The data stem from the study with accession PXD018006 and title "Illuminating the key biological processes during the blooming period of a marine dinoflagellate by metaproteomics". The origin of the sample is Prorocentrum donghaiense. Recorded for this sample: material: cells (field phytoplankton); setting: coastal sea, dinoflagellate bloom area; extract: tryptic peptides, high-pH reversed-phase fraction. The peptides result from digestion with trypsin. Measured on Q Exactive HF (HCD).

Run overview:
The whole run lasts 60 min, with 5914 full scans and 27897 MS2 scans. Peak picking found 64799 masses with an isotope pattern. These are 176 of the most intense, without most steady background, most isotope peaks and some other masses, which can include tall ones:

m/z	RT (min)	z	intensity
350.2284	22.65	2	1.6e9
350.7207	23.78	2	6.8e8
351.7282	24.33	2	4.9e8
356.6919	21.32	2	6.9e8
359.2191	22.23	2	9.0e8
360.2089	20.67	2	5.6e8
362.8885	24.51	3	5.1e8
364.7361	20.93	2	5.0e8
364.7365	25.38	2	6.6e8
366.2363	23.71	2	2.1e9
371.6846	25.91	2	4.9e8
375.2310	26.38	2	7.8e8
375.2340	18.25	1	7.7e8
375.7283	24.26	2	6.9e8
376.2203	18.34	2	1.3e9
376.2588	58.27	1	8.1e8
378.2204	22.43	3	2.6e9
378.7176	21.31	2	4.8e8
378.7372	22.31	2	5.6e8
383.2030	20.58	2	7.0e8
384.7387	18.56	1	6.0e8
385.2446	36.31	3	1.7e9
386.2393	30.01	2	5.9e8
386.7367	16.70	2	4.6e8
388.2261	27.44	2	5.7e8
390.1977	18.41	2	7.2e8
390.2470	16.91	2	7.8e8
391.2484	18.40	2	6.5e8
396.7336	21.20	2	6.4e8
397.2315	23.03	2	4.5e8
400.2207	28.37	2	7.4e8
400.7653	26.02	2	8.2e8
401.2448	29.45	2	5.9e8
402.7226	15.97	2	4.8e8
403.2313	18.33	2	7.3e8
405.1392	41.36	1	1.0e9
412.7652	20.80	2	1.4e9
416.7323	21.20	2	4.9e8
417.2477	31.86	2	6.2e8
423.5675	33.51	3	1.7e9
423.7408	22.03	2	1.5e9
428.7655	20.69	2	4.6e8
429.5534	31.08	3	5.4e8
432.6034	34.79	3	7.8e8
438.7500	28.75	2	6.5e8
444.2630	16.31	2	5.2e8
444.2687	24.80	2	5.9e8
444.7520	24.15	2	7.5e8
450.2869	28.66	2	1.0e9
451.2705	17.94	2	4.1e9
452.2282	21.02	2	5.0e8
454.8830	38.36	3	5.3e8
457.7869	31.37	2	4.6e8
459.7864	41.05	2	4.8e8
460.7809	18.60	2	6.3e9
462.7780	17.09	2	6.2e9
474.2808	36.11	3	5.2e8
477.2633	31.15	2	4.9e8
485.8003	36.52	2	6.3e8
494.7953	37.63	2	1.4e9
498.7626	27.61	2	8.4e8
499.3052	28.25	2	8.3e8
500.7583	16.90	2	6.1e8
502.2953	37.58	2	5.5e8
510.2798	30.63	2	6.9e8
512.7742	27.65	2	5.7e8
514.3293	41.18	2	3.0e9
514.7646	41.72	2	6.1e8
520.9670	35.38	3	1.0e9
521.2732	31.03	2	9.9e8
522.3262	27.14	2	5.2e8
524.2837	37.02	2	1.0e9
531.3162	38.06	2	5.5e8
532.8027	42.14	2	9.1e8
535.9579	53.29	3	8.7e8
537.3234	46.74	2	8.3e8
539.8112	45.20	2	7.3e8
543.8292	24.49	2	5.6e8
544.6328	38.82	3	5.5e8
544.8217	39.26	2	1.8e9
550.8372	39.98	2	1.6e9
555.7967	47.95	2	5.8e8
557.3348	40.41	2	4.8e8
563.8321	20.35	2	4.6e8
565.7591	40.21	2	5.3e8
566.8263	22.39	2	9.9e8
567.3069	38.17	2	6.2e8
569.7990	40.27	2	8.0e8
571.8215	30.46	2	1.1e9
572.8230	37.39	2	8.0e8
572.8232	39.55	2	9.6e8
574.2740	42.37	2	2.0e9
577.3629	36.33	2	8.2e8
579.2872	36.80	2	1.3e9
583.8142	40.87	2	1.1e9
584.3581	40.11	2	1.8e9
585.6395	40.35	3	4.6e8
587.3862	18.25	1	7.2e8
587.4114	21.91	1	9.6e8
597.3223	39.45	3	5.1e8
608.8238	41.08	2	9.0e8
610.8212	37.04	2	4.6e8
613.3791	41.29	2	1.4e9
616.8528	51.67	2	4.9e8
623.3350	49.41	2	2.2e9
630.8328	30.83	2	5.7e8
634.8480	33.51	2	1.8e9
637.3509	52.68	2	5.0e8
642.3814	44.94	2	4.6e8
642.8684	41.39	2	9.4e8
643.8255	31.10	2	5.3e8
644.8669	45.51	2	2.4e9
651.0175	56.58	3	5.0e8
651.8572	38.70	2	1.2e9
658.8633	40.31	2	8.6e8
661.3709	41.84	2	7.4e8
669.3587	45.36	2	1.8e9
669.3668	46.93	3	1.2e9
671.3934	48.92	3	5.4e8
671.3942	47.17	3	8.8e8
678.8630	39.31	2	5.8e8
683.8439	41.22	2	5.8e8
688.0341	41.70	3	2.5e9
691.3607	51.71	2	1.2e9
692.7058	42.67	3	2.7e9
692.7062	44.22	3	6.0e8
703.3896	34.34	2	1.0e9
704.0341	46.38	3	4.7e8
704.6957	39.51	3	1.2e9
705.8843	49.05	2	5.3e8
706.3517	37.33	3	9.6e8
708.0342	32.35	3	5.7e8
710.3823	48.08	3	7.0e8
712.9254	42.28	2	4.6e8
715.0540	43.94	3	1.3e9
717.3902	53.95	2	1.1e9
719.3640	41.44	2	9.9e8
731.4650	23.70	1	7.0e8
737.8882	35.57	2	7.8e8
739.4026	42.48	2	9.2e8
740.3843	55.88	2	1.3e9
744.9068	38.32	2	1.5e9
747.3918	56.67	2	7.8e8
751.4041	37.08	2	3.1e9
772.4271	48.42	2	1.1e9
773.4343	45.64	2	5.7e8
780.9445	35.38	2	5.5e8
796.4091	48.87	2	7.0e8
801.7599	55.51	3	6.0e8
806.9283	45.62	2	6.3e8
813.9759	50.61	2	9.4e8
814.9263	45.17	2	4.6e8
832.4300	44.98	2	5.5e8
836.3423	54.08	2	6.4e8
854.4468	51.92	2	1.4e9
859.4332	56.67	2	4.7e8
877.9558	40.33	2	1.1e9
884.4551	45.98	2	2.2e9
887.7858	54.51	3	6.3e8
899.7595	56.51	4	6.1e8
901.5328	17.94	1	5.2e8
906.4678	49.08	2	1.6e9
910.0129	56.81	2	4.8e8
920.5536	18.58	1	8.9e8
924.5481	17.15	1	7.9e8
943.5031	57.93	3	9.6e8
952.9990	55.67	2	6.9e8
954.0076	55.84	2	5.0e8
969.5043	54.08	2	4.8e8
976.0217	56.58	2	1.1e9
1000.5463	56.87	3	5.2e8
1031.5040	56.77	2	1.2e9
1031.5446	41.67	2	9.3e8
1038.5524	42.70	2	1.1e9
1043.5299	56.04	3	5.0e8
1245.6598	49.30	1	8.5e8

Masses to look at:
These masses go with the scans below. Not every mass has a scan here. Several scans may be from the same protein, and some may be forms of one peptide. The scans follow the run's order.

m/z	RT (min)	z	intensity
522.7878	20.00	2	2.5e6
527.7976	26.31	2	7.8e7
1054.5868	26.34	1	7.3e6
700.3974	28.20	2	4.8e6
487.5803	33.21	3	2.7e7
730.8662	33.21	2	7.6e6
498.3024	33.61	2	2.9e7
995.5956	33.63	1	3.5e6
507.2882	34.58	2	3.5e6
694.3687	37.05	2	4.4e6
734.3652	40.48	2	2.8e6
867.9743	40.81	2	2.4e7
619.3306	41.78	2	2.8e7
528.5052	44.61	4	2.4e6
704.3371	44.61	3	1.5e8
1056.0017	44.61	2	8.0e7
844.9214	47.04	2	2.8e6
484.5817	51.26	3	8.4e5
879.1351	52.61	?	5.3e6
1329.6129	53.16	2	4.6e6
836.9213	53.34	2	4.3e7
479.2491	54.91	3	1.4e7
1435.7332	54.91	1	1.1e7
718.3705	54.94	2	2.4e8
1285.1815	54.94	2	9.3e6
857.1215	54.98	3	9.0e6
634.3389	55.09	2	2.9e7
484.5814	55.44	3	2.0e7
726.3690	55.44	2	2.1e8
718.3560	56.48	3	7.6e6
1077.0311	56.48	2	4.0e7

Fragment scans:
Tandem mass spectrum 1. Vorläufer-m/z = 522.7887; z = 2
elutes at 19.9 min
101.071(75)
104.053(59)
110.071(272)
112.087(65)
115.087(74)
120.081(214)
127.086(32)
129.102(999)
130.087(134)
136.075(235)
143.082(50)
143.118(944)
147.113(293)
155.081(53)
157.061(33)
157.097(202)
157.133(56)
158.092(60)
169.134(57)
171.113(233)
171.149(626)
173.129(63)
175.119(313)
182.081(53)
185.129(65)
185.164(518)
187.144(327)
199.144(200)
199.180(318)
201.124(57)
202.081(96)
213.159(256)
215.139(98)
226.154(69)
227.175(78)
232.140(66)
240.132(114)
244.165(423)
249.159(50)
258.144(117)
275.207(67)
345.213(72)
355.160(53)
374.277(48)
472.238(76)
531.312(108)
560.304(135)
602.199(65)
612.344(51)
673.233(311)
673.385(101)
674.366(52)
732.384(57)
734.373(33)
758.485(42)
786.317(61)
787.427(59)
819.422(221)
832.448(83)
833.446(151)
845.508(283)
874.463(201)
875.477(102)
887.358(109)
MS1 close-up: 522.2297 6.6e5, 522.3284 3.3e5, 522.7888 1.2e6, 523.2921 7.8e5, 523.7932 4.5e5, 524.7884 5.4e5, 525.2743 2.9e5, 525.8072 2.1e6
What each peak is:
y1-H2O	129.102
a2	143.118
y2	244.165
y1	147.113
b2	171.113
y8	874.463
y5	560.304
y1-NH3	130.087
b3	258.144
b3-H2O	240.132
y6	673.385
y3	345.213
y2-H2O	226.154
y7	787.427
b4-NH3	355.160
Sequences that fit:
1. GLSNLNTTPK, 0.95
From: GS catalytic domain-containing protein (PCOR1329_LOCUS14137, A0ABN9QTQ1, Prorocentrum cordatum)

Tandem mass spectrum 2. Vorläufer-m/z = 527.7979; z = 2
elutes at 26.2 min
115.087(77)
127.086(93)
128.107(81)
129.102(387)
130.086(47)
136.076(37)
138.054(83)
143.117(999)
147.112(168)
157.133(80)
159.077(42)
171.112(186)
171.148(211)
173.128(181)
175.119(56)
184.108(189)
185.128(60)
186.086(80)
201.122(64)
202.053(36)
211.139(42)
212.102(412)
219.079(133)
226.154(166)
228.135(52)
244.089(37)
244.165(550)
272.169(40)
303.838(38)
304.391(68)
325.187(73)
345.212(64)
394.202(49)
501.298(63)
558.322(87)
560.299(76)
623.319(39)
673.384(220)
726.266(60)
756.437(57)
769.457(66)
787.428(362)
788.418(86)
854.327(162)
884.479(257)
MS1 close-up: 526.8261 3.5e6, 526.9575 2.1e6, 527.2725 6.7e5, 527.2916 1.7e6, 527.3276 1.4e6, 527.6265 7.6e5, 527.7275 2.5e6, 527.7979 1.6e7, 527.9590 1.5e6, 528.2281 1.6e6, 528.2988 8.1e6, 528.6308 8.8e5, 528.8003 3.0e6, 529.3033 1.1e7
What each peak is:
a2	143.117
y2	244.165
int(PN)	212.102
y1-H2O	129.102
y7	787.428
y8	884.479
y6	673.384
int(PN-CO)	184.108
b2	171.112
y1	147.112
y2-H2O	226.154
y5	560.299
int(LPN)	325.187
y3	345.212
int(NL)	228.135
y1-NH3	130.086
Sequences that fit:
1. GLPNLNTTPK, 0.99
From: a variant or close relative of GS catalytic domain-containing protein (PCOR1329_LOCUS14137, A0ABN9QTQ1, Prorocentrum cordatum)

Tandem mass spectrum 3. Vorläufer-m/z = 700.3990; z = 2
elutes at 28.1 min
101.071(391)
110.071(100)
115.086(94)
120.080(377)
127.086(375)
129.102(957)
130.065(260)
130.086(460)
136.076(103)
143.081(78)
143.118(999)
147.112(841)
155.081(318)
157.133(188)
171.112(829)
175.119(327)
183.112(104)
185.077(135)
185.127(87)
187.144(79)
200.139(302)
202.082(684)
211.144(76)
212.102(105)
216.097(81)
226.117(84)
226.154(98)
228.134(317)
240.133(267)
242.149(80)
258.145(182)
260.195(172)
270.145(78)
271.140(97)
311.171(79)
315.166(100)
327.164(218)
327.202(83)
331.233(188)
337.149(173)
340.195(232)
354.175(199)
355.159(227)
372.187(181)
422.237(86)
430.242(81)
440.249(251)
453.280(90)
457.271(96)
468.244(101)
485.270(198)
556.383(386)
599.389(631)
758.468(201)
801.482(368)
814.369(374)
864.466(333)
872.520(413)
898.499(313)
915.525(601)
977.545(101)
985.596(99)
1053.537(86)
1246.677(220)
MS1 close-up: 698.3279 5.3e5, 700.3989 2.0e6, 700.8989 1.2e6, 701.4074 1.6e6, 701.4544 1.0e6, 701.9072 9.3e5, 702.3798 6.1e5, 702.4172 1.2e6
Compared with scan 1, this peptide measures about 355.22 Da heavier. Shared peaks include that scan's b2, b3 and y1. Moved by the same mass: scan 1's y2 to 599.389 (y5 here), y5 to 915.525 (y8 here).
What each peak is:
a2	143.118
y1-H2O	129.102
y1	147.112
b2	171.112
int(SN)	202.082
y5	599.389
y8	915.525
y1-NH3	130.086
y7	801.482
int(NL)	228.134
y8-NH3	898.499
int(NL-CO)	200.139
b3-H2O	240.133
int(PK[Carbamyl]A)	340.195
b4-NH3	355.159
b4-H2O	354.175
b5	485.270
int(AI-CO)	157.133
y3	331.233
b3	258.145
b4	372.187
y2	260.195
b5-NH3	468.244
int(LSN)	315.166
int(PK[Carbamyl]AI)	453.280
int(AI)	185.127
int(NT)	216.097
Sequences that fit:
1. GLSNLNTTPK[Carbamyl]AIK, 0.90
From: GS catalytic domain-containing protein (PCOR1329_LOCUS14137, A0ABN9QTQ1, Prorocentrum cordatum)

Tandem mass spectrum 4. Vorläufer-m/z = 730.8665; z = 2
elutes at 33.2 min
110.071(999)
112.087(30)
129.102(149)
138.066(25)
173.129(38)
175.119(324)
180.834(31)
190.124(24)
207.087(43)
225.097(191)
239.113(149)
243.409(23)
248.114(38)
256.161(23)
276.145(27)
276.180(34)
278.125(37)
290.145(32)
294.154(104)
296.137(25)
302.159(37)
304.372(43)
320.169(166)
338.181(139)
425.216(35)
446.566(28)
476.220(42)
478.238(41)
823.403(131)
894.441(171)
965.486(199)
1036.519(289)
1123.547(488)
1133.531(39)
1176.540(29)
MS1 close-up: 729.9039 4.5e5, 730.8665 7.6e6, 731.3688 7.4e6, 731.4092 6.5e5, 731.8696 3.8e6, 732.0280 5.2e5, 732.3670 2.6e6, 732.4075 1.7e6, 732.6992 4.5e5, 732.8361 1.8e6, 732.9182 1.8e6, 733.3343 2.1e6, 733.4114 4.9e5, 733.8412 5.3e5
What each peak is:
imm. H	110.071
y10	1123.547
y1	175.119
y9	1036.519
y8	965.486
int(HS)	225.097
y7	894.441
b3-H2O	320.169
int(TH)	239.113
b3	338.181
y6	823.403
int(HS-H2O)	207.087
y3	476.220
b5-H2O	478.238
a2	173.129
b4	425.216
y2	290.145
imm. R-NH3	112.087
Sequences that fit:
1. VTHSAAAFTVWDR, 0.99
From: GS catalytic domain-containing protein (PCOR1329_LOCUS14137, A0ABN9QTQ1, Prorocentrum cordatum)

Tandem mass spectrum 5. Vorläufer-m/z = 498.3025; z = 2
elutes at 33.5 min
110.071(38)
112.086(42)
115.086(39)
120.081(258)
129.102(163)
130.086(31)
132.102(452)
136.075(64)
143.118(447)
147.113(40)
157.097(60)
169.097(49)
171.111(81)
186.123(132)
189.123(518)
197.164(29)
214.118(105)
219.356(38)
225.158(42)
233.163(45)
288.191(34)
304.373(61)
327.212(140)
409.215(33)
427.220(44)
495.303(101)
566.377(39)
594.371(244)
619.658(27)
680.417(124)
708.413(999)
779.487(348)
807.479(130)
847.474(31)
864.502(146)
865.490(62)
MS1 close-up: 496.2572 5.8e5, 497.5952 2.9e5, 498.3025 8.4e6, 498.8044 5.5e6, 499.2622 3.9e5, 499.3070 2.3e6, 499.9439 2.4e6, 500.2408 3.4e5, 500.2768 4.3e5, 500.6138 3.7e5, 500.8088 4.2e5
What each peak is:
b7	708.413
y2	189.123
y1	132.102
a2	143.118
a8	779.487
b6	594.371
int(VG-CO)	129.102
b9	864.502
b3	327.212
int(VN-CO)	186.123
b8	807.479
a7	680.417
int(VN)	214.118
b5	495.303
b2	171.111
int(VG)	157.097
int(PA)	169.097
imm. R-NH3	112.086
a6	566.377
y3	288.191
b9-NH3	847.474
Sequences that fit:
1. GIRPAVNVGL, 0.99
From: ATP synthase subunit alpha (PCOR1329_LOCUS89, A0ABN9PDD5, Prorocentrum cordatum)

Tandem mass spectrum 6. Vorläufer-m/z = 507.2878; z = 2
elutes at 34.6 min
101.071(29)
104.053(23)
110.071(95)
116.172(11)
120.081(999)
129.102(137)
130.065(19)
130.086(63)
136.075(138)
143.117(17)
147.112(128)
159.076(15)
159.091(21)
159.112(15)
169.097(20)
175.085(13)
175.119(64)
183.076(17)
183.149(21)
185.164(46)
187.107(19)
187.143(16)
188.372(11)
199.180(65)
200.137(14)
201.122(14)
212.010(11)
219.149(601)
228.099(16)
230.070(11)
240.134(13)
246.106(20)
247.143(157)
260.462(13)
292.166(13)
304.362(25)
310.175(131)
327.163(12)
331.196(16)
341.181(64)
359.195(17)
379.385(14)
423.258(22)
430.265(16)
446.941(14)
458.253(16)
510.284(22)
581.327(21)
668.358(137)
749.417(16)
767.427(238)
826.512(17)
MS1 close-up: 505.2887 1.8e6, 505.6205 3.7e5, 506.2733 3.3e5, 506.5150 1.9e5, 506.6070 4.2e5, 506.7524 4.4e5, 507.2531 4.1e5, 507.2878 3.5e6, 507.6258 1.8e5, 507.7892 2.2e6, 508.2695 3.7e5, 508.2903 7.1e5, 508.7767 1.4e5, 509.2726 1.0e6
What each peak is:
imm. F	120.081
a2	219.149
y7	767.427
b2	247.143
imm. Y	136.075
y1-H2O	129.102
y6	668.358
y2	310.175
y1	147.112
y1-NH3	130.086
y3	423.258
y5	581.327
int(VS-H2O)	169.097
int(SAS)	246.106
int(VS)	187.107
int(SAS-H2O)	228.099
y7-H2O	749.417
int(SA)	159.076
int(VS-CO)	159.112
int(SL)	201.122
y2-H2O	292.166
Sequences that fit:
1. FVVSASLYK, 0.99
From: GS catalytic domain-containing protein (PCOR1329_LOCUS14137, A0ABN9QTQ1, Prorocentrum cordatum)

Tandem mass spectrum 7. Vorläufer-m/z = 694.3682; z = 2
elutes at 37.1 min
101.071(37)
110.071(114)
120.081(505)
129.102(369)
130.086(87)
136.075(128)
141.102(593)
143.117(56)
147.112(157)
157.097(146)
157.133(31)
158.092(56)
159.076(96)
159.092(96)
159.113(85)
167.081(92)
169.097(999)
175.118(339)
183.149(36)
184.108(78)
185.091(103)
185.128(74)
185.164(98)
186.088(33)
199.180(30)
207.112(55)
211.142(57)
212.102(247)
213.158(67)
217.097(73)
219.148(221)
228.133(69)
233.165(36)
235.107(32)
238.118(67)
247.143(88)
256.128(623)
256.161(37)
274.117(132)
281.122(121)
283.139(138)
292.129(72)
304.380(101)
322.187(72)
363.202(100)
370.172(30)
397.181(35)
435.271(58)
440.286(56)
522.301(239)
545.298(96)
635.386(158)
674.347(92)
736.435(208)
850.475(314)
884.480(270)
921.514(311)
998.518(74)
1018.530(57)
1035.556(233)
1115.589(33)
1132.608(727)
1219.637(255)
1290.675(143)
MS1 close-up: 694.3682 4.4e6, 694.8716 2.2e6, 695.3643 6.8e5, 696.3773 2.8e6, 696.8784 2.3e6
What each peak is:
b2	169.097
y10	1132.608
b3	256.128
a2	141.102
imm. F	120.081
y1	175.118
y7	850.475
y8	921.514
y11	1219.637
int(PN)	212.102
y4	522.301
y9	1035.556
y6	736.435
y5	635.386
int(SP-CO)	157.097
y12	1290.675
int(PNA)	283.139
int(SP)	185.091
int(AS)	159.076
int(SP-H2O)	167.081
int(PN-CO)	184.108
y2	322.187
a3	228.133
b3-H2O	238.118
y3	435.271
y9-NH3	1018.530
y1-NH3	158.092
int(PNAN)	397.181
y10-NH3	1115.589
int(NA)	186.088
int(ASPN)	370.172
Sequences that fit:
1. PASPNANTISLFR, 0.99
From: SPRY domain-containing protein (PCOR1329_LOCUS17746, A0ABN9RC63, Prorocentrum cordatum)

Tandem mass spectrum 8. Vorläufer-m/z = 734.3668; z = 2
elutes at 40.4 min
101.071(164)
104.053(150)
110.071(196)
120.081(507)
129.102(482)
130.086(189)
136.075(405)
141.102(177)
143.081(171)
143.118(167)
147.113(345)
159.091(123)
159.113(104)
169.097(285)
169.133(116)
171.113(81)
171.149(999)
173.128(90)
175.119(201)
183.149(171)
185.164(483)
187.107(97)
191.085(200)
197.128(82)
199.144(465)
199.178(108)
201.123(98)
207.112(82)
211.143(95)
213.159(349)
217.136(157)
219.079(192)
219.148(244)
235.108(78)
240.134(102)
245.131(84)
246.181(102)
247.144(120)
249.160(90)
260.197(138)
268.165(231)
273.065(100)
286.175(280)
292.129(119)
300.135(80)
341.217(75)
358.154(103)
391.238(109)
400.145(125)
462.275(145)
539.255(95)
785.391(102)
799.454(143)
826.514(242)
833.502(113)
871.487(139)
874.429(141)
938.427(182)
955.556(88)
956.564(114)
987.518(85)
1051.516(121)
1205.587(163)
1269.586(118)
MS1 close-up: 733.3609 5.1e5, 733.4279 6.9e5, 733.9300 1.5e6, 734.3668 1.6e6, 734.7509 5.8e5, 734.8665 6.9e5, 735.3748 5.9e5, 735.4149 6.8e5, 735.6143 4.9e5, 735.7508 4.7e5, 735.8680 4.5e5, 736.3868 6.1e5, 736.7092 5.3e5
What each peak is:
a2	171.149
y1-H2O	129.102
b2	199.144
y1	147.113
y1-NH3	130.086
y8	938.427
y11-CH4SO	1205.587
imm. M	104.053
y4	462.275
y8-CH4SO	874.429
y2	260.197
y9	1051.516
y11	1269.586
y3	391.238
y9-CH4SO	987.518
Sequences that fit:
1. VVAM[Oxidation]IDDM[Oxidation]VAMLK, 0.99
From: Uncharacterized protein (PCOR1329_LOCUS63165, A0ABN9W5L5, Prorocentrum cordatum)

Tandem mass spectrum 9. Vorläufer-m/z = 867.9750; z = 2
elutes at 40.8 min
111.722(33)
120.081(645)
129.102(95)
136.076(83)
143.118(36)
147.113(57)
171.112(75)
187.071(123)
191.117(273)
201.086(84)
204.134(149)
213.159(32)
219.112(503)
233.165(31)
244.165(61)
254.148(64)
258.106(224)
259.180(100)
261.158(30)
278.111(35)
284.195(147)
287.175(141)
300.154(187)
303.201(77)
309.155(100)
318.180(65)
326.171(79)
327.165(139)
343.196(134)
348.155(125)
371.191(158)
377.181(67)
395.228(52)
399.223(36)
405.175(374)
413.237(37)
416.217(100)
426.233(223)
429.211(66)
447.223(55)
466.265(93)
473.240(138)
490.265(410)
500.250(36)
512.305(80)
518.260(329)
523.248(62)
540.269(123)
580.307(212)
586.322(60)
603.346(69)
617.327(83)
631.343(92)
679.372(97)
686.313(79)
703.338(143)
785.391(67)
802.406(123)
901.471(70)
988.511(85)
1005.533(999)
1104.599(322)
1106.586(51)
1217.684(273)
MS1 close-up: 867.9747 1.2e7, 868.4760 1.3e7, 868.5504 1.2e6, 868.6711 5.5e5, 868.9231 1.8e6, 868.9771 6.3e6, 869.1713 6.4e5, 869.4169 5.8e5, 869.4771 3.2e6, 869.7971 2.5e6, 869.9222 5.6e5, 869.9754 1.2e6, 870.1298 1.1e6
What each peak is:
y9	1005.533
imm. F	120.081
b2	219.112
a5	490.265
b4	405.175
b5	518.260
y10	1104.599
a2	191.117
y11	1217.684
int(AEG)	258.106
int(VPTQ)	426.233
y5	580.307
int(EGI)	300.154
int(AEGI)	371.191
y2	204.134
int(GII)	284.195
int(PTQVNY)	703.338
int(PTQ)	327.165
b3	348.155
int(EG)	187.071
int(PTQ-H2O)	309.155
y6	679.372
y1-H2O	129.102
y4	466.265
b6	631.343
y9-NH3	988.511
int(AE)	201.086
imm. Y	136.076
y3	303.201
int(GI)	171.112
a6	603.346
a4	377.181
y1	147.113
int(EGII)	413.237
int(GI-CO)	143.118
b5-H2O	500.250
int(NY)	278.111
int(IV)	213.159
Sequences that fit:
1. FAEGIIVPTQVNYVGK, 0.99
From: Peptidase M16C associated domain-containing protein (PCOR1329_LOCUS52407, A0ABN9UWP6, Prorocentrum cordatum)

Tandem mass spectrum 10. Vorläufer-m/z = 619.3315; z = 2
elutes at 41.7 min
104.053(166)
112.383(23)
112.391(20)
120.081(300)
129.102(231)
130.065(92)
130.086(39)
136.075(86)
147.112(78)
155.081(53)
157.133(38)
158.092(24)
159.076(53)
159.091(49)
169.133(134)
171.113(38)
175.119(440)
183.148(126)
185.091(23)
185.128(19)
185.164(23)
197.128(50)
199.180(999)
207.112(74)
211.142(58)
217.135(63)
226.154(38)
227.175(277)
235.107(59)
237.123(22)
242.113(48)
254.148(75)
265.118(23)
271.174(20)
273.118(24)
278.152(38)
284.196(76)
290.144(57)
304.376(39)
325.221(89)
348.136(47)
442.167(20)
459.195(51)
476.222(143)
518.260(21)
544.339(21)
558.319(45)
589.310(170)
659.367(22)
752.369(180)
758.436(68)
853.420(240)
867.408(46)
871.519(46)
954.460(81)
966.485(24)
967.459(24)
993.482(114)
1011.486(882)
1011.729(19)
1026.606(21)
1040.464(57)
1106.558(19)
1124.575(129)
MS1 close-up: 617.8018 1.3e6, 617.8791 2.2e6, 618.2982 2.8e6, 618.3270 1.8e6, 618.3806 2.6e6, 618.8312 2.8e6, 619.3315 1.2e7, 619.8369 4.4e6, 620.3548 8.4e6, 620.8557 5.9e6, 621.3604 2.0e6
What each peak is:
a2	199.180
y8	1011.486
y1	175.119
b2	227.175
y6	853.420
y5	752.369
y4	589.310
y3	476.222
y9	1124.575
y8-H2O	993.482
imm. Y	136.075
y7	954.460
b3	284.196
y2	290.144
int(GT)	159.076
y3-NH3	459.195
imm. W	159.091
int(LG)	171.113
y1-NH3	158.092
y2-NH3	273.118
int(TY)	265.118
int(TY-CO)	237.123
y9-H2O	1106.558
Sequences that fit:
1. LLGTTYLWDR, 0.99
From: Peptidase M16C associated domain-containing protein (PCOR1329_LOCUS52407, A0ABN9UWP6, Prorocentrum cordatum)

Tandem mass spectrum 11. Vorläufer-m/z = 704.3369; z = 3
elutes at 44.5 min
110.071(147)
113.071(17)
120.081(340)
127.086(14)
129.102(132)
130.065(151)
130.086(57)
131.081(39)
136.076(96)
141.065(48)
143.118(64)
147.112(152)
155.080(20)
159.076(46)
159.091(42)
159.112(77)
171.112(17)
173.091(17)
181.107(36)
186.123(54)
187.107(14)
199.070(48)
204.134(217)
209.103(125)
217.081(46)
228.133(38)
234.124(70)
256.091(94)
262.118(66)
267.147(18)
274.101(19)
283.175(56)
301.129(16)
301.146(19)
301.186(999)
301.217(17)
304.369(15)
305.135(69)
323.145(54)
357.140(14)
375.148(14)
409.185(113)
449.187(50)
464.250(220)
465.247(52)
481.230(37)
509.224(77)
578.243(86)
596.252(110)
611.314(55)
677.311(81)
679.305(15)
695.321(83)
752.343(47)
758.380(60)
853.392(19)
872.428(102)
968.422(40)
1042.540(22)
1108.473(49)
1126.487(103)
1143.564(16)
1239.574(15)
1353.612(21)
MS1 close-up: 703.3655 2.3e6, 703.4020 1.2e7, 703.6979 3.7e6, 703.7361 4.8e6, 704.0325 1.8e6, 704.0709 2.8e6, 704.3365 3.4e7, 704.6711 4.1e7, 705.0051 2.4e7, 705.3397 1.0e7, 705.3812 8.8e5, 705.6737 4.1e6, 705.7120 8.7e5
What each peak is:
y3	301.186
imm. F	120.081
y4	464.250
y2	204.134
y1	147.112
imm. H	110.071
y1-H2O	129.102
b2	209.103
int(NFF)	409.185
b5	596.252
b11	1126.487
y7	872.428
imm. Y	136.076
int(GTD-H2O)	256.091
b5-H2O	578.243
b6	695.321
b13++	677.311
b4	509.224
int(NF-CO)	234.124
b3-H2O	305.135
int(NF)	262.118
int(GI-CO)	143.118
y6	758.380
y1-NH3	130.086
y3-H2O	283.175
y5	611.314
b3	323.145
y2-H2O	186.123
b11-H2O	1108.473
int(TD-H2O)	199.070
int(GT-H2O)	141.065
b7	752.343
int(GT)	159.076
int(TD)	217.081
imm. W	159.091
b9	968.422
int(GT-CO)	131.081
int(IN)	228.133
a4	481.230
a2	181.107
y9	1042.540
b13	1353.612
int(PG)	155.080
int(GTD)	274.101
b8	853.392
int(GI)	171.112
int(NW)	301.129
y10	1143.564
b12	1239.574
int(GTDT)	375.148
int(PG-CO)	127.086
y2-NH3	187.107
Sequences that fit:
1. HANWSVGTDTGINFFYPGK, 0.99
From: GS catalytic domain-containing protein (PCOR1329_LOCUS14137, A0ABN9QTQ1, Prorocentrum cordatum)

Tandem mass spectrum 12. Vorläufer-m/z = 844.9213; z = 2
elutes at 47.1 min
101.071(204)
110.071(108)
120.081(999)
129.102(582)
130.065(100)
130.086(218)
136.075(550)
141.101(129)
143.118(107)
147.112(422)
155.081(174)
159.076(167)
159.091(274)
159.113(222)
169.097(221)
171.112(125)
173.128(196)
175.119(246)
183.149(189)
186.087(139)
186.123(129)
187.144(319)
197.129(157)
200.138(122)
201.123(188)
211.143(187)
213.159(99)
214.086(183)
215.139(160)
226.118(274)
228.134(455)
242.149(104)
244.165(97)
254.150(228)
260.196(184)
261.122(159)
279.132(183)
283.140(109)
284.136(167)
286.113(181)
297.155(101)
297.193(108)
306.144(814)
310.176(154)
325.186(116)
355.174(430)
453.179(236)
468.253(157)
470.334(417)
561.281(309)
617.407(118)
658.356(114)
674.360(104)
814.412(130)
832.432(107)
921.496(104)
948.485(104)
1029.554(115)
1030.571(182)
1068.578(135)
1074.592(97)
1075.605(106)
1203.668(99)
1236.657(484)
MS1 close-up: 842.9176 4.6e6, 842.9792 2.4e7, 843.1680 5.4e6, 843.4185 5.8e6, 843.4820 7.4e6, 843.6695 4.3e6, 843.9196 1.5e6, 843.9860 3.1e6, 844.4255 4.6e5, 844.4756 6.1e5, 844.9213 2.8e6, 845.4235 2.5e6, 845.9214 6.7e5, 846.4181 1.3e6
What each peak is:
imm. F	120.081
b3	306.144
y1-H2O	129.102
imm. Y	136.075
y11	1236.657
y1	147.112
b4	453.179
y1-NH3	130.086
imm. Q	101.071
b2	159.076
y2	310.176
y9	1068.578
y8	921.496
Sequences that fit:
1. TGFM[Oxidation]PAFAQDLALYK, 0.99
From: a variant or close relative of GS catalytic domain-containing protein (PCOR1329_LOCUS14137, A0ABN9QTQ1, Prorocentrum cordatum)

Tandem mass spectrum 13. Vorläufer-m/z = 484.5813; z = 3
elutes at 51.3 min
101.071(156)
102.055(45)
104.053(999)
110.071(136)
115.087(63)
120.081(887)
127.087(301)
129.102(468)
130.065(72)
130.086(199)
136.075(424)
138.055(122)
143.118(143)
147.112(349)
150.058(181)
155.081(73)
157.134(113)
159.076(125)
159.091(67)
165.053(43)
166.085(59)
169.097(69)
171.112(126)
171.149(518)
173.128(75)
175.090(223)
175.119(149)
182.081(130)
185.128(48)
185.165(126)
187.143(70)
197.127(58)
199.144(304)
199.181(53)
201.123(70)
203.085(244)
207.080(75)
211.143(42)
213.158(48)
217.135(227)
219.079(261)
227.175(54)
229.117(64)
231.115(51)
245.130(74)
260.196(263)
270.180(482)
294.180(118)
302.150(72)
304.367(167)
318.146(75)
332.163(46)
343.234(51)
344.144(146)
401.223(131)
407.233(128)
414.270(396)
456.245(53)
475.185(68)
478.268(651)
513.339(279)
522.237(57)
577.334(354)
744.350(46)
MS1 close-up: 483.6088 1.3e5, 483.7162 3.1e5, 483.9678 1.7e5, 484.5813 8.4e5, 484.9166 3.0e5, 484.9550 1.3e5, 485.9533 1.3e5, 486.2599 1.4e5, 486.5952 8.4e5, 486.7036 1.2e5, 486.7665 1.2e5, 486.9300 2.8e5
Against scan 8, the neutral mass is about 16.00 Da lighter. The peaks in common include that scan's b2, y1 and y2.
What each peak is:
imm. M	104.053
y4	478.268
a2	171.149
b3	270.180
y1-H2O	129.102
y4-CH4SO	414.270
y5	577.334
y1	147.112
b2	199.144
y5-CH4SO	513.339
y2	260.196
y1-NH3	130.086
int(IDD)	344.144
b4	401.223
y3	407.233
int(VAM[Oxidation])	318.146
int(VAM)	302.150
int(MIDD)	475.185
y3-CH4SO	343.234
b7	744.350
int(AM[Oxidation]L)	332.163
Sequences that fit:
1. VVAMIDDMVAM[Oxidation]LK, 0.99
From: Uncharacterized protein (PCOR1329_LOCUS63165, A0ABN9W5L5, Prorocentrum cordatum)

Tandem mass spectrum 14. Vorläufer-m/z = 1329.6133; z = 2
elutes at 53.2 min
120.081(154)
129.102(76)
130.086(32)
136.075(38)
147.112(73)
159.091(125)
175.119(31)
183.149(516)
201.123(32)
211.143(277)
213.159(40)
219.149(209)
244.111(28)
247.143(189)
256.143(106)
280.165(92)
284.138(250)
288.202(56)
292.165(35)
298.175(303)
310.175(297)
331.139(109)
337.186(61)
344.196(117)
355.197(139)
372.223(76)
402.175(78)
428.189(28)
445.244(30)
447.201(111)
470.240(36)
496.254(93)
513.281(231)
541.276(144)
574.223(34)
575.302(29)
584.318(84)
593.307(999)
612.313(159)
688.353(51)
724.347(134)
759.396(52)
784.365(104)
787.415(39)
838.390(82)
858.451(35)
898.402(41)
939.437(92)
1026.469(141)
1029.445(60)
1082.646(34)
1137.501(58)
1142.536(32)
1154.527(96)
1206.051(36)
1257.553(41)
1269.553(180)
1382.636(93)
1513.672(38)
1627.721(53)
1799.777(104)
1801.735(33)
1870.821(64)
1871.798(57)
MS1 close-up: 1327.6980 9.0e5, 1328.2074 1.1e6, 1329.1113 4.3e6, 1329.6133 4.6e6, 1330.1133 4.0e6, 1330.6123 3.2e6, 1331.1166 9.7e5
What each peak is:
y4	593.307
int(PI-CO)	183.149
int(PIS)	298.175
y2	310.175
int(PI)	211.143
int(PW)	284.138
a2	219.149
b2	247.143
int(PISGWA)	612.313
imm. F	120.081
int(PISGW)	541.276
y8	1026.469
int(PISG)	355.197
y5	724.347
imm. W	159.091
b3	344.196
int(PWY)	447.201
int(SGW)	331.139
int(PW-CO)	256.143
y3	496.254
int(PIS-H2O)	280.165
y7	939.437
y6	838.390
int(SGWA)	402.175
y1-H2O	129.102
y1	147.112
b7	787.415
imm. Y	136.075
y21++	1206.051
b8	858.451
y2-H2O	292.165
y1-NH3	130.086
int(IS)	201.123
Sequences that fit:
1. FVPISGWAGDNMIDKSTNMPWYK picked at isotope +1, 0.70
2. FVPISGWAGDN[Deamidated]MIDKSTNMPWYK, 0.10
3. another sequence or form, 0.20
From: Elongation factor 1-alpha (PMIC02512_LOCUS172, A0A7S2TAP8, Prorocentrum micans)

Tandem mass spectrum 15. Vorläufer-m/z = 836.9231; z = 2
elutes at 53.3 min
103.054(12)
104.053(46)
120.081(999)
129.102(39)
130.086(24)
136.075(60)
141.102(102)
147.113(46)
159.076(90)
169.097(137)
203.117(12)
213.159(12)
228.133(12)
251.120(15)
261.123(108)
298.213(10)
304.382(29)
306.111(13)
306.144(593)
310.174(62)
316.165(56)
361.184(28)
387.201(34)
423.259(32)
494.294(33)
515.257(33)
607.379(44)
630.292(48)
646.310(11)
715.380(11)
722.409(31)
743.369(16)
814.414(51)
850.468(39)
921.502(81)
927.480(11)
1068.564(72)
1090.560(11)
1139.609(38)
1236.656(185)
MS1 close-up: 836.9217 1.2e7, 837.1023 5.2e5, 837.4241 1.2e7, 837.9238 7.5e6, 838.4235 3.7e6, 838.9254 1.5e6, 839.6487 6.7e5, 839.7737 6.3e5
Relative to scan 12, the neutral mass is about 16.00 Da lighter. Shared peaks include scan 12's b2, b3, y1, y2, y8, y9 and y11.
What each peak is:
imm. F	120.081
b3	306.144
y11	1236.656
int(PA)	169.097
int(PA-CO)	141.102
b2	159.076
y8	921.502
y9	1068.564
y2	310.174
imm. Y	136.075
int(PAF)	316.165
imm. M	104.053
y1	147.113
y5	607.379
y7	850.468
y1-H2O	129.102
y10	1139.609
int(PAFA)	387.201
int(PAFAQ)	515.257
y4	494.294
y3	423.259
y6	722.409
y1-NH3	130.086
int(LAL)	298.213
Sequences that fit:
1. TGFMPAFAQDLALYK, 0.99
From: a variant or close relative of GS catalytic domain-containing protein (PCOR1329_LOCUS14137, A0ABN9QTQ1, Prorocentrum cordatum)

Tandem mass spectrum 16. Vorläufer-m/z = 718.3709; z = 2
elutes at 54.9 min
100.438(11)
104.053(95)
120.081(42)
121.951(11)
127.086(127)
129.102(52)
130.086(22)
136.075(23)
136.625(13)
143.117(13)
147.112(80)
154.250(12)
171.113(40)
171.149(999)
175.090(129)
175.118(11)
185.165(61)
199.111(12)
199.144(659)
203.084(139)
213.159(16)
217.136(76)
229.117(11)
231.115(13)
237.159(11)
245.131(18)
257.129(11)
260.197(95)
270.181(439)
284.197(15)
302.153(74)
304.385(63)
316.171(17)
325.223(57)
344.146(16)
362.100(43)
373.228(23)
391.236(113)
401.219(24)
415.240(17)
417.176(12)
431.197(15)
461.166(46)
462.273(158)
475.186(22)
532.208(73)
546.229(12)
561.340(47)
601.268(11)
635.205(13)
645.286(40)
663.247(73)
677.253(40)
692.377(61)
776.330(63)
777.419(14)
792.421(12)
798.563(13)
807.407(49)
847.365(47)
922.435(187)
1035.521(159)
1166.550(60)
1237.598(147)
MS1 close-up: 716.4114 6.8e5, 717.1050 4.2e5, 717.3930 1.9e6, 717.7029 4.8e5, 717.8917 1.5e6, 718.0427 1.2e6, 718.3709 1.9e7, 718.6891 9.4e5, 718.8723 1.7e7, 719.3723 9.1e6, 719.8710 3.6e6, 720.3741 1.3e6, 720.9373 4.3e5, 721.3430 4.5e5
Compared with scan 13, the neutral mass is about 15.99 Da lighter. Recurring here: scan 13's b2, b3, b4, y1 and y2. Shifted by that mass: that scan's y3 to 391.236, y4 to 462.273, y5 to 561.340.
What each peak is:
a2	171.149
b2	199.144
b3	270.181
y8	922.435
y9	1035.521
y4	462.273
y11	1237.598
int(AM)	203.084
int(AM-CO)	175.090
y3	391.236
imm. M	104.053
y2	260.197
y1	147.112
int(MI-CO)	217.136
int(VAM)	302.153
y6	692.377
y10	1166.550
y1-H2O	129.102
y7	807.407
y5	561.340
int(DDMV)	461.166
int(DDM)	362.100
int(VA)	171.113
b4	401.219
y3-H2O	373.228
int(MIDD)	475.186
y1-NH3	130.086
int(MI)	245.131
int(IDD)	344.146
int(AMID)	431.197
int(VA-CO)	143.117
int(MV)	231.115
int(DMVA)	417.176
int(ID)	229.117
Sequences that fit:
1. VVAMIDDMVAMLK, 0.99
From: Uncharacterized protein (PCOR1329_LOCUS63165, A0ABN9W5L5, Prorocentrum cordatum)

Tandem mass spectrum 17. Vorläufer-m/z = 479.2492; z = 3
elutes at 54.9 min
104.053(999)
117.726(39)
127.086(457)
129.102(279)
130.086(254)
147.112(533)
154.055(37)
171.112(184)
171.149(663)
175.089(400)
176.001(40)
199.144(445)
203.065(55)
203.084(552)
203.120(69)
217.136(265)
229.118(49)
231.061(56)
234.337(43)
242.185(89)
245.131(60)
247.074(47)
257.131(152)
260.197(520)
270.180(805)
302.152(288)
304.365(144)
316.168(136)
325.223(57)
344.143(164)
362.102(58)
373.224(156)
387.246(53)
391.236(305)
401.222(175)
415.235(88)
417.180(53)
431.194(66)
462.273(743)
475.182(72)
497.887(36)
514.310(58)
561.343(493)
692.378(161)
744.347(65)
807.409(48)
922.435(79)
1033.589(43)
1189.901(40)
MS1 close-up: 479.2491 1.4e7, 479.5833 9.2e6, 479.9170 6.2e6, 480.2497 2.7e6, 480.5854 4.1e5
Same neutral mass as scan 16, at another charge and at about the same time. The peaks in common include that scan's y1, y2, y3, y4, y5, y6, y7 and y8.
What each peak is:
imm. M	104.053
b3	270.180
y4	462.273
a2	171.149
int(AM)	203.084
y1	147.112
y2	260.197
y5	561.343
b2	199.144
int(AM-CO)	175.089
y3	391.236
int(VAM)	302.152
y1-H2O	129.102
int(MI-CO)	217.136
y1-NH3	130.086
int(VA)	171.112
b4	401.222
int(IDD)	344.143
y6	692.378
y3-H2O	373.224
int(AMI)	316.168
a3	242.185
int(VAMI)	415.235
y8	922.435
int(MIDD)	475.182
int(AMID)	431.194
int(MI)	245.131
b5	514.310
int(DDM)	362.102
int(DD)	231.061
int(DD-CO)	203.065
int(DMVA)	417.180
int(ID)	229.118
y7	807.409
int(DM)	247.074
Sequences that fit:
1. VVAMIDDMVAMLK, 0.99
From: Uncharacterized protein (PCOR1329_LOCUS63165, A0ABN9W5L5, Prorocentrum cordatum)

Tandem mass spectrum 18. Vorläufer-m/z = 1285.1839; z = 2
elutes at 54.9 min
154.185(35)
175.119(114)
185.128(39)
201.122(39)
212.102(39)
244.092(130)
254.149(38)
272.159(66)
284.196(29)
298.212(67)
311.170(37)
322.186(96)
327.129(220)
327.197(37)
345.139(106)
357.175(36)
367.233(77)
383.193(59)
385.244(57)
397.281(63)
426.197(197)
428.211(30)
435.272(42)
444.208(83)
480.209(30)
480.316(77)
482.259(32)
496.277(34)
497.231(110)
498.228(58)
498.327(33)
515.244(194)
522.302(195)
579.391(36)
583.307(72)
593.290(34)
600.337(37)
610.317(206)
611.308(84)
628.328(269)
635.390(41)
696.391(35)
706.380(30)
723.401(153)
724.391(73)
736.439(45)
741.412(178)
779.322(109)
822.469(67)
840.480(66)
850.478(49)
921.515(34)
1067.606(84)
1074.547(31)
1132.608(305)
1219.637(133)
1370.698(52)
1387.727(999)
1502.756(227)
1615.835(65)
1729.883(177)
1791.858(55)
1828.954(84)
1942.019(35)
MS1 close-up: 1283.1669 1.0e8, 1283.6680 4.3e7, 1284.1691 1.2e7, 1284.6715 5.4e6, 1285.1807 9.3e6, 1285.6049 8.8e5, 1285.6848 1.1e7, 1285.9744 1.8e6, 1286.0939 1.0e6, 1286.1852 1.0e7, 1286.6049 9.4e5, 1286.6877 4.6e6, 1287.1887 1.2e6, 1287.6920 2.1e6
Relative to scan 7, this peptide measures about 1181.63 Da heavier. Shared peaks include that scan's y3, y4, y5, y6, y7, y8, y10 and y11.
What each peak is:
y13	1387.727
y10	1132.608
b6	628.328
y14	1502.756
b3-H2O	327.129
b6-H2O	610.317
b4-H2O	426.197
y4	522.302
b5	515.244
b7	741.412
y16	1729.883
b7-H2O	723.401
y11	1219.637
b2	244.092
y1	175.119
b5-H2O	497.231
b3	345.139
y2	322.186
b10	1067.606
y17	1828.954
b6-NH3	611.308
b4	444.208
b7-NH3	724.391
int(ALL)	298.212
b8-H2O	822.469
b8	840.480
int(TVA)	272.159
y15	1615.835
int(VALL)	397.281
int(PNANT)	498.228
int(TVAL)	385.244
y13-NH3	1370.698
y7	850.478
y6	736.439
y3	435.272
y5	635.390
int(TV)	201.122
int(PN)	212.102
int(AL)	185.128
int(TVA-H2O)	254.149
a6	600.337
y18	1942.019
y8	921.515
int(VAL)	284.196
Sequences that fit:
1. DQTVALLVNLDPASPNANTISLFR, 0.99
From: SPRY domain-containing protein (PCOR1329_LOCUS17746, A0ABN9RC63, Prorocentrum cordatum)

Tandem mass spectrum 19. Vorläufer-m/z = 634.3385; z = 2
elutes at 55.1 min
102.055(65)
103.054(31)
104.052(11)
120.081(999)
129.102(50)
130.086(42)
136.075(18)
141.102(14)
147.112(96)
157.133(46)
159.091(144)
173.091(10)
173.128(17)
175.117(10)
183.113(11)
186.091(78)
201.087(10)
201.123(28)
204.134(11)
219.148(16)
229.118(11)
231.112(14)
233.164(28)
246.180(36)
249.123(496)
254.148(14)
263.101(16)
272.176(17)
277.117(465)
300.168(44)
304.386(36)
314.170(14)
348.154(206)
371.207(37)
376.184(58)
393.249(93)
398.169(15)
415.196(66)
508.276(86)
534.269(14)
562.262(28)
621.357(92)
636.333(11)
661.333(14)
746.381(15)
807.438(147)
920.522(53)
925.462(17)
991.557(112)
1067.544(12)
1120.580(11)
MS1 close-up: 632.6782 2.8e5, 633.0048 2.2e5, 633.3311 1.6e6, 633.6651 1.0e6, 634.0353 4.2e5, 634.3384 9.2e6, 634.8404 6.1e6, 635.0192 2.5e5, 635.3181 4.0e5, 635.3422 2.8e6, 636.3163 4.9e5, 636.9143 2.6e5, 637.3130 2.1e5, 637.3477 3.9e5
What each peak is:
imm. F	120.081
a2	249.123
b2	277.117
b3	348.154
y6	807.438
imm. W	159.091
y8	991.557
y1	147.112
y3	393.249
y5	621.357
y4	508.276
int(WLD)	415.196
imm. E	102.055
int(LDF)	376.184
y7	920.522
y1-H2O	129.102
int(LW)	300.168
y1-NH3	130.086
int(ALW)	371.207
y2	246.180
int(LD-CO)	201.123
int(WLDF)	562.262
int(LW-CO)	272.176
int(DF)	263.101
int(EAL)	314.170
int(LD)	229.118
int(EA)	201.087
int(EA-CO)	173.091
Sequences that fit:
1. FEALWLDFVK, 0.99
From: ATP synthase subunit alpha (PCOR1329_LOCUS89, A0ABN9PDD5, Prorocentrum cordatum)

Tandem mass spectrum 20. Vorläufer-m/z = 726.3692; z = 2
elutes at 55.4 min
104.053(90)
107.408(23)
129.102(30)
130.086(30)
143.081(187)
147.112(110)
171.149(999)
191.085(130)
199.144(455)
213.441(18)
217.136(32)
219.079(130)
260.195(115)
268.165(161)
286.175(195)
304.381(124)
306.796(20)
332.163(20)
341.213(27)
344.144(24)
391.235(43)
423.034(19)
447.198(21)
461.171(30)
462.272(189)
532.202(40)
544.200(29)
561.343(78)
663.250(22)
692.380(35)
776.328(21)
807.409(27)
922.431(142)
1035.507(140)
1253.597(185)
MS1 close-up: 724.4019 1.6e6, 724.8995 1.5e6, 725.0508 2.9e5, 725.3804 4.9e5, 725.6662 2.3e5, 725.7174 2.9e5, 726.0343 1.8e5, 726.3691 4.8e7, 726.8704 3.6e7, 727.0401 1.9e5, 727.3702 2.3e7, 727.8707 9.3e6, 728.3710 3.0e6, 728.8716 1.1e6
Same neutral mass as scan 13, at another charge, but 4 min later. A modification may sit on another residue here, which would move the fragments between the two sites. The peaks in common include that scan's b2, y1 and y2.
What each peak is:
a2	171.149
b2	199.144
y4	462.272
y11	1253.597
y8	922.431
y9	1035.507
int(AM[Oxidation]-CO)	191.085
int(AM[Oxidation])	219.079
y2	260.195
y1	147.112
imm. M	104.053
y5	561.343
y3	391.235
y6	692.380
y1-H2O	129.102
int(DDMV)	461.171
y1-NH3	130.086
y7	807.409
int(IDD)	344.144
int(AM[Oxidation]I)	332.163
Sequences that fit:
1. VVAM[Oxidation]IDDMVAMLK, 0.99
From: Uncharacterized protein (PCOR1329_LOCUS63165, A0ABN9W5L5, Prorocentrum cordatum)

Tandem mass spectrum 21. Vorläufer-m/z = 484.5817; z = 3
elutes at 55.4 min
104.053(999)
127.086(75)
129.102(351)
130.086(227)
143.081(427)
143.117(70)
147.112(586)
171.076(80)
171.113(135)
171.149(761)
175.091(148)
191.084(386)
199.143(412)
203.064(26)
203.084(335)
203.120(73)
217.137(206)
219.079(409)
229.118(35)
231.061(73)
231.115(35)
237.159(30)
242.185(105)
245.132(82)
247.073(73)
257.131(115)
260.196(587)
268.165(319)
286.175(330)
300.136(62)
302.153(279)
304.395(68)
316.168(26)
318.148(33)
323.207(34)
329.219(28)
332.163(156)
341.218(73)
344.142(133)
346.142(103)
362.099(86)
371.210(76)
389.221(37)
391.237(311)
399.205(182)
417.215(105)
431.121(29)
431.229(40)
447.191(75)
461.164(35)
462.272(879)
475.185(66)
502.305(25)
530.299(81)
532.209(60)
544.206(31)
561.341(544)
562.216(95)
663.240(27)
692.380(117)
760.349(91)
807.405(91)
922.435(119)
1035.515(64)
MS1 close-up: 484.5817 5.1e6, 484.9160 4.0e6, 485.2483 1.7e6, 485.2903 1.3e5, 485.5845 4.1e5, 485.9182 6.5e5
The same neutral mass as scan 20, in a different charge state and at about the same time. The peaks in common include scan 20's y2, y3, y4, y5, y6, y7, y8 and y9.
What each peak is:
imm. M	104.053
y4	462.272
a2	171.149
y2	260.196
y1	147.112
y5	561.341
b2	199.143
int(AM[Oxidation])	219.079
int(AM[Oxidation]-CO)	191.084
y1-H2O	129.102
int(AM)	203.084
y3	391.237
int(MVA)	302.153
y1-NH3	130.086
int(ML-CO)	217.137
b4-H2O	399.205
int(AM[Oxidation]I)	332.163
int(AM-CO)	175.091
int(VA)	171.113
int(IDD)	344.142
y8	922.435
y6	692.380
a3	242.185
b4	417.215
int(DMV)	346.142
b7	760.349
y7	807.405
int(DDM)	362.099
int(ML)	245.132
b5	530.299
int(AM[Oxidation]ID)	447.191
int(DD)	231.061
int(DM)	247.073
int(MV-CO)	203.120
int(VA-CO)	143.117
int(IDDM)	475.185
y9	1035.515
int(VAM[Oxidation]I)	431.229
a4	389.221
int(ID)	229.118
int(MV)	231.115
int(VAM[Oxidation])	318.148
int(AML)	316.168
int(DD-CO)	203.064
a5	502.305
Sequences that fit:
1. VVAM[Oxidation]IDDMVAMLK, 0.99
From: Uncharacterized protein (PCOR1329_LOCUS63165, A0ABN9W5L5, Prorocentrum cordatum)

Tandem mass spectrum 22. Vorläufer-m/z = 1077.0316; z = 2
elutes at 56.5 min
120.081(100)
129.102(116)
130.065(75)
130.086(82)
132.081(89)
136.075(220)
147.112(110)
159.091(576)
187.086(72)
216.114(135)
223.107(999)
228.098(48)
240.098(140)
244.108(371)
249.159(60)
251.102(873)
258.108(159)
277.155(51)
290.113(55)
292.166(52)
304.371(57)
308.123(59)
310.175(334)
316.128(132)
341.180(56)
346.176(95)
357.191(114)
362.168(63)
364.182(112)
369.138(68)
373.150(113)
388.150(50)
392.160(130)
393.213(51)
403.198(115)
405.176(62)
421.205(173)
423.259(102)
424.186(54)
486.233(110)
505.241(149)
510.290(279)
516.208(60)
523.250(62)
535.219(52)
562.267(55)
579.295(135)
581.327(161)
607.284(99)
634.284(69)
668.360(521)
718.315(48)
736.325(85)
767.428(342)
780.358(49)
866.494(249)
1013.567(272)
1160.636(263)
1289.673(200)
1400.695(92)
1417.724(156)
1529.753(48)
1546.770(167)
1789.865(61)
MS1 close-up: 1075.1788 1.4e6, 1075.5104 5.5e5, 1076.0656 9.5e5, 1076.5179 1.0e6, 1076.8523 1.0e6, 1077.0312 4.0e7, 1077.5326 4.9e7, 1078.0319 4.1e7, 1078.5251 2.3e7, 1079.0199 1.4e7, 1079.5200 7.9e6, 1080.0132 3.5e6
Compared with scan 6, the neutral mass is about 1139.49 Da heavier. Recurring here: that scan's y1, y2, y3, y5, y6 and y7.
What each peak is:
a2	223.107
b2	251.102
imm. W	159.091
y6	668.360
int(GW)	244.108
y7	767.428
y2	310.175
y4	510.290
y9	1013.567
y10	1160.636
y8	866.494
imm. Y	136.075
y11	1289.673
b4	421.205
y13	1546.770
y5	581.327
int(EQ)	258.108
y12	1417.724
int(EQ-H2O)	240.098
int(GW-CO)	216.114
a5	579.295
int(WE)	316.128
y1-H2O	129.102
b4-H2O	403.198
int(LGW)	357.191
int(GWE)	373.150
b3	364.182
int(LGWE)	486.233
y1	147.112
y3	423.259
imm. F	120.081
b5	607.284
b3-H2O	346.176
y12-NH3	1400.695
b6	736.325
y1-NH3	130.086
int(EFFV)	523.250
int(QEF)	405.176
y15	1789.865
int(YL-CO)	249.159
int(EFF)	424.186
y2-H2O	292.166
a4	393.213
int(YL)	277.155
y13-NH3	1529.753
b6-H2O	718.315
Sequences that fit:
1. SYLGWEQEFFVVSASLYK, 0.99
From: GS catalytic domain-containing protein (PCOR1329_LOCUS14137, A0ABN9QTQ1, Prorocentrum cordatum)

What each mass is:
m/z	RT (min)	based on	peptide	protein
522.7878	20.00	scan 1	GLSNLNTTPK	GS catalytic domain-containing protein (A0ABN9QTQ1)
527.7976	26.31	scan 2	GLPNLNTTPK	a variant or close relative of GS catalytic domain-containing protein (A0ABN9QTQ1)
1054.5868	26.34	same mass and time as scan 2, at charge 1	GLPNLNTTPK	a variant or close relative of GS catalytic domain-containing protein (A0ABN9QTQ1)
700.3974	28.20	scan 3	GLSNLNTTPK[Carbamyl]AIK	GS catalytic domain-containing protein (A0ABN9QTQ1)
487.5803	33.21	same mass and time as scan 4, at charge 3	VTHSAAAFTVWDR	GS catalytic domain-containing protein (A0ABN9QTQ1)
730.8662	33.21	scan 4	VTHSAAAFTVWDR	GS catalytic domain-containing protein (A0ABN9QTQ1)
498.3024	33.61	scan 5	GIRPAVNVGL	ATP synthase subunit alpha (A0ABN9PDD5)
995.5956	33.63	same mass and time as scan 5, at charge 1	GIRPAVNVGL	ATP synthase subunit alpha (A0ABN9PDD5)
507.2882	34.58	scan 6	FVVSASLYK	GS catalytic domain-containing protein (A0ABN9QTQ1)
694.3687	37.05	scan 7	PASPNANTISLFR	SPRY domain-containing protein (A0ABN9RC63)
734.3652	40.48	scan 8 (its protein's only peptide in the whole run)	VVAM[Oxidation]IDDM[Oxidation]VAMLK	Uncharacterized protein (A0ABN9W5L5) (rests on one peptide)
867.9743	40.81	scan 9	FAEGIIVPTQVNYVGK	Peptidase M16C associated domain-containing protein (A0ABN9UWP6)
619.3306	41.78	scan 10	LLGTTYLWDR	Peptidase M16C associated domain-containing protein (A0ABN9UWP6)
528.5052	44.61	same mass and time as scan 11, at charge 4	HANWSVGTDTGINFFYPGK	GS catalytic domain-containing protein (A0ABN9QTQ1)
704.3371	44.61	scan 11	HANWSVGTDTGINFFYPGK	GS catalytic domain-containing protein (A0ABN9QTQ1)
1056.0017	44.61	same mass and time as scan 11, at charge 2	HANWSVGTDTGINFFYPGK	GS catalytic domain-containing protein (A0ABN9QTQ1)
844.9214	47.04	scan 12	TGFM[Oxidation]PAFAQDLALYK	a variant or close relative of GS catalytic domain-containing protein (A0ABN9QTQ1)
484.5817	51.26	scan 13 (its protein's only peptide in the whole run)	VVAMIDDMVAM[Oxidation]LK	Uncharacterized protein (A0ABN9W5L5) (rests on one peptide)
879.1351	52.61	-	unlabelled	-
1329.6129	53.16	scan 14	FVPISGWAGDNMIDKSTNMPWYK picked at isotope +1 (uncertain)	Elongation factor 1-alpha (A0A7S2TAP8)
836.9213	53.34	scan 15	TGFMPAFAQDLALYK	a variant or close relative of GS catalytic domain-containing protein (A0ABN9QTQ1)
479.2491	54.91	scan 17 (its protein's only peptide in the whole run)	VVAMIDDMVAMLK	Uncharacterized protein (A0ABN9W5L5) (rests on one peptide)
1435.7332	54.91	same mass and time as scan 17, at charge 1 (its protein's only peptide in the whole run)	VVAMIDDMVAMLK	Uncharacterized protein (A0ABN9W5L5) (rests on one peptide)
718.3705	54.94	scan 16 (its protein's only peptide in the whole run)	VVAMIDDMVAMLK	Uncharacterized protein (A0ABN9W5L5) (rests on one peptide)
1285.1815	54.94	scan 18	DQTVALLVNLDPASPNANTISLFR	SPRY domain-containing protein (A0ABN9RC63)
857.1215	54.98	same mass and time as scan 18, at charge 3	DQTVALLVNLDPASPNANTISLFR	SPRY domain-containing protein (A0ABN9RC63)
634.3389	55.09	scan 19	FEALWLDFVK	ATP synthase subunit alpha (A0ABN9PDD5)
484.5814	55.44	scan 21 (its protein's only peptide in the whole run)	VVAM[Oxidation]IDDMVAMLK	Uncharacterized protein (A0ABN9W5L5) (rests on one peptide)
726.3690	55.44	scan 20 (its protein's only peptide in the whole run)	VVAM[Oxidation]IDDMVAMLK	Uncharacterized protein (A0ABN9W5L5) (rests on one peptide)
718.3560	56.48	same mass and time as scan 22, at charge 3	SYLGWEQEFFVVSASLYK	GS catalytic domain-containing protein (A0ABN9QTQ1)
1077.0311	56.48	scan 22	SYLGWEQEFFVVSASLYK	GS catalytic domain-containing protein (A0ABN9QTQ1)

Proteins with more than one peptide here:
- Scans 1, 2, 3, 4, 6, 11, 12, 15 and 22: 8 peptides of GS catalytic domain-containing protein (PCOR1329_LOCUS14137, A0ABN9QTQ1, Prorocentrum cordatum) or of its close relatives.
- Scans 5 and 19: 2 peptides of ATP synthase subunit alpha (PCOR1329_LOCUS89, A0ABN9PDD5, Prorocentrum cordatum). These scans cover residues 412-421 and 518-527 of its 569 residues.
- Scans 7 and 18: 2 peptides of SPRY domain-containing protein (PCOR1329_LOCUS17746, A0ABN9RC63, Prorocentrum cordatum). These scans cover residues 203-226 of its 871 residues.
- Scans 9 and 10: 2 peptides of Peptidase M16C associated domain-containing protein (PCOR1329_LOCUS52407, A0ABN9UWP6, Prorocentrum cordatum). These scans cover residues 750-765 and 786-795 of its 945 residues.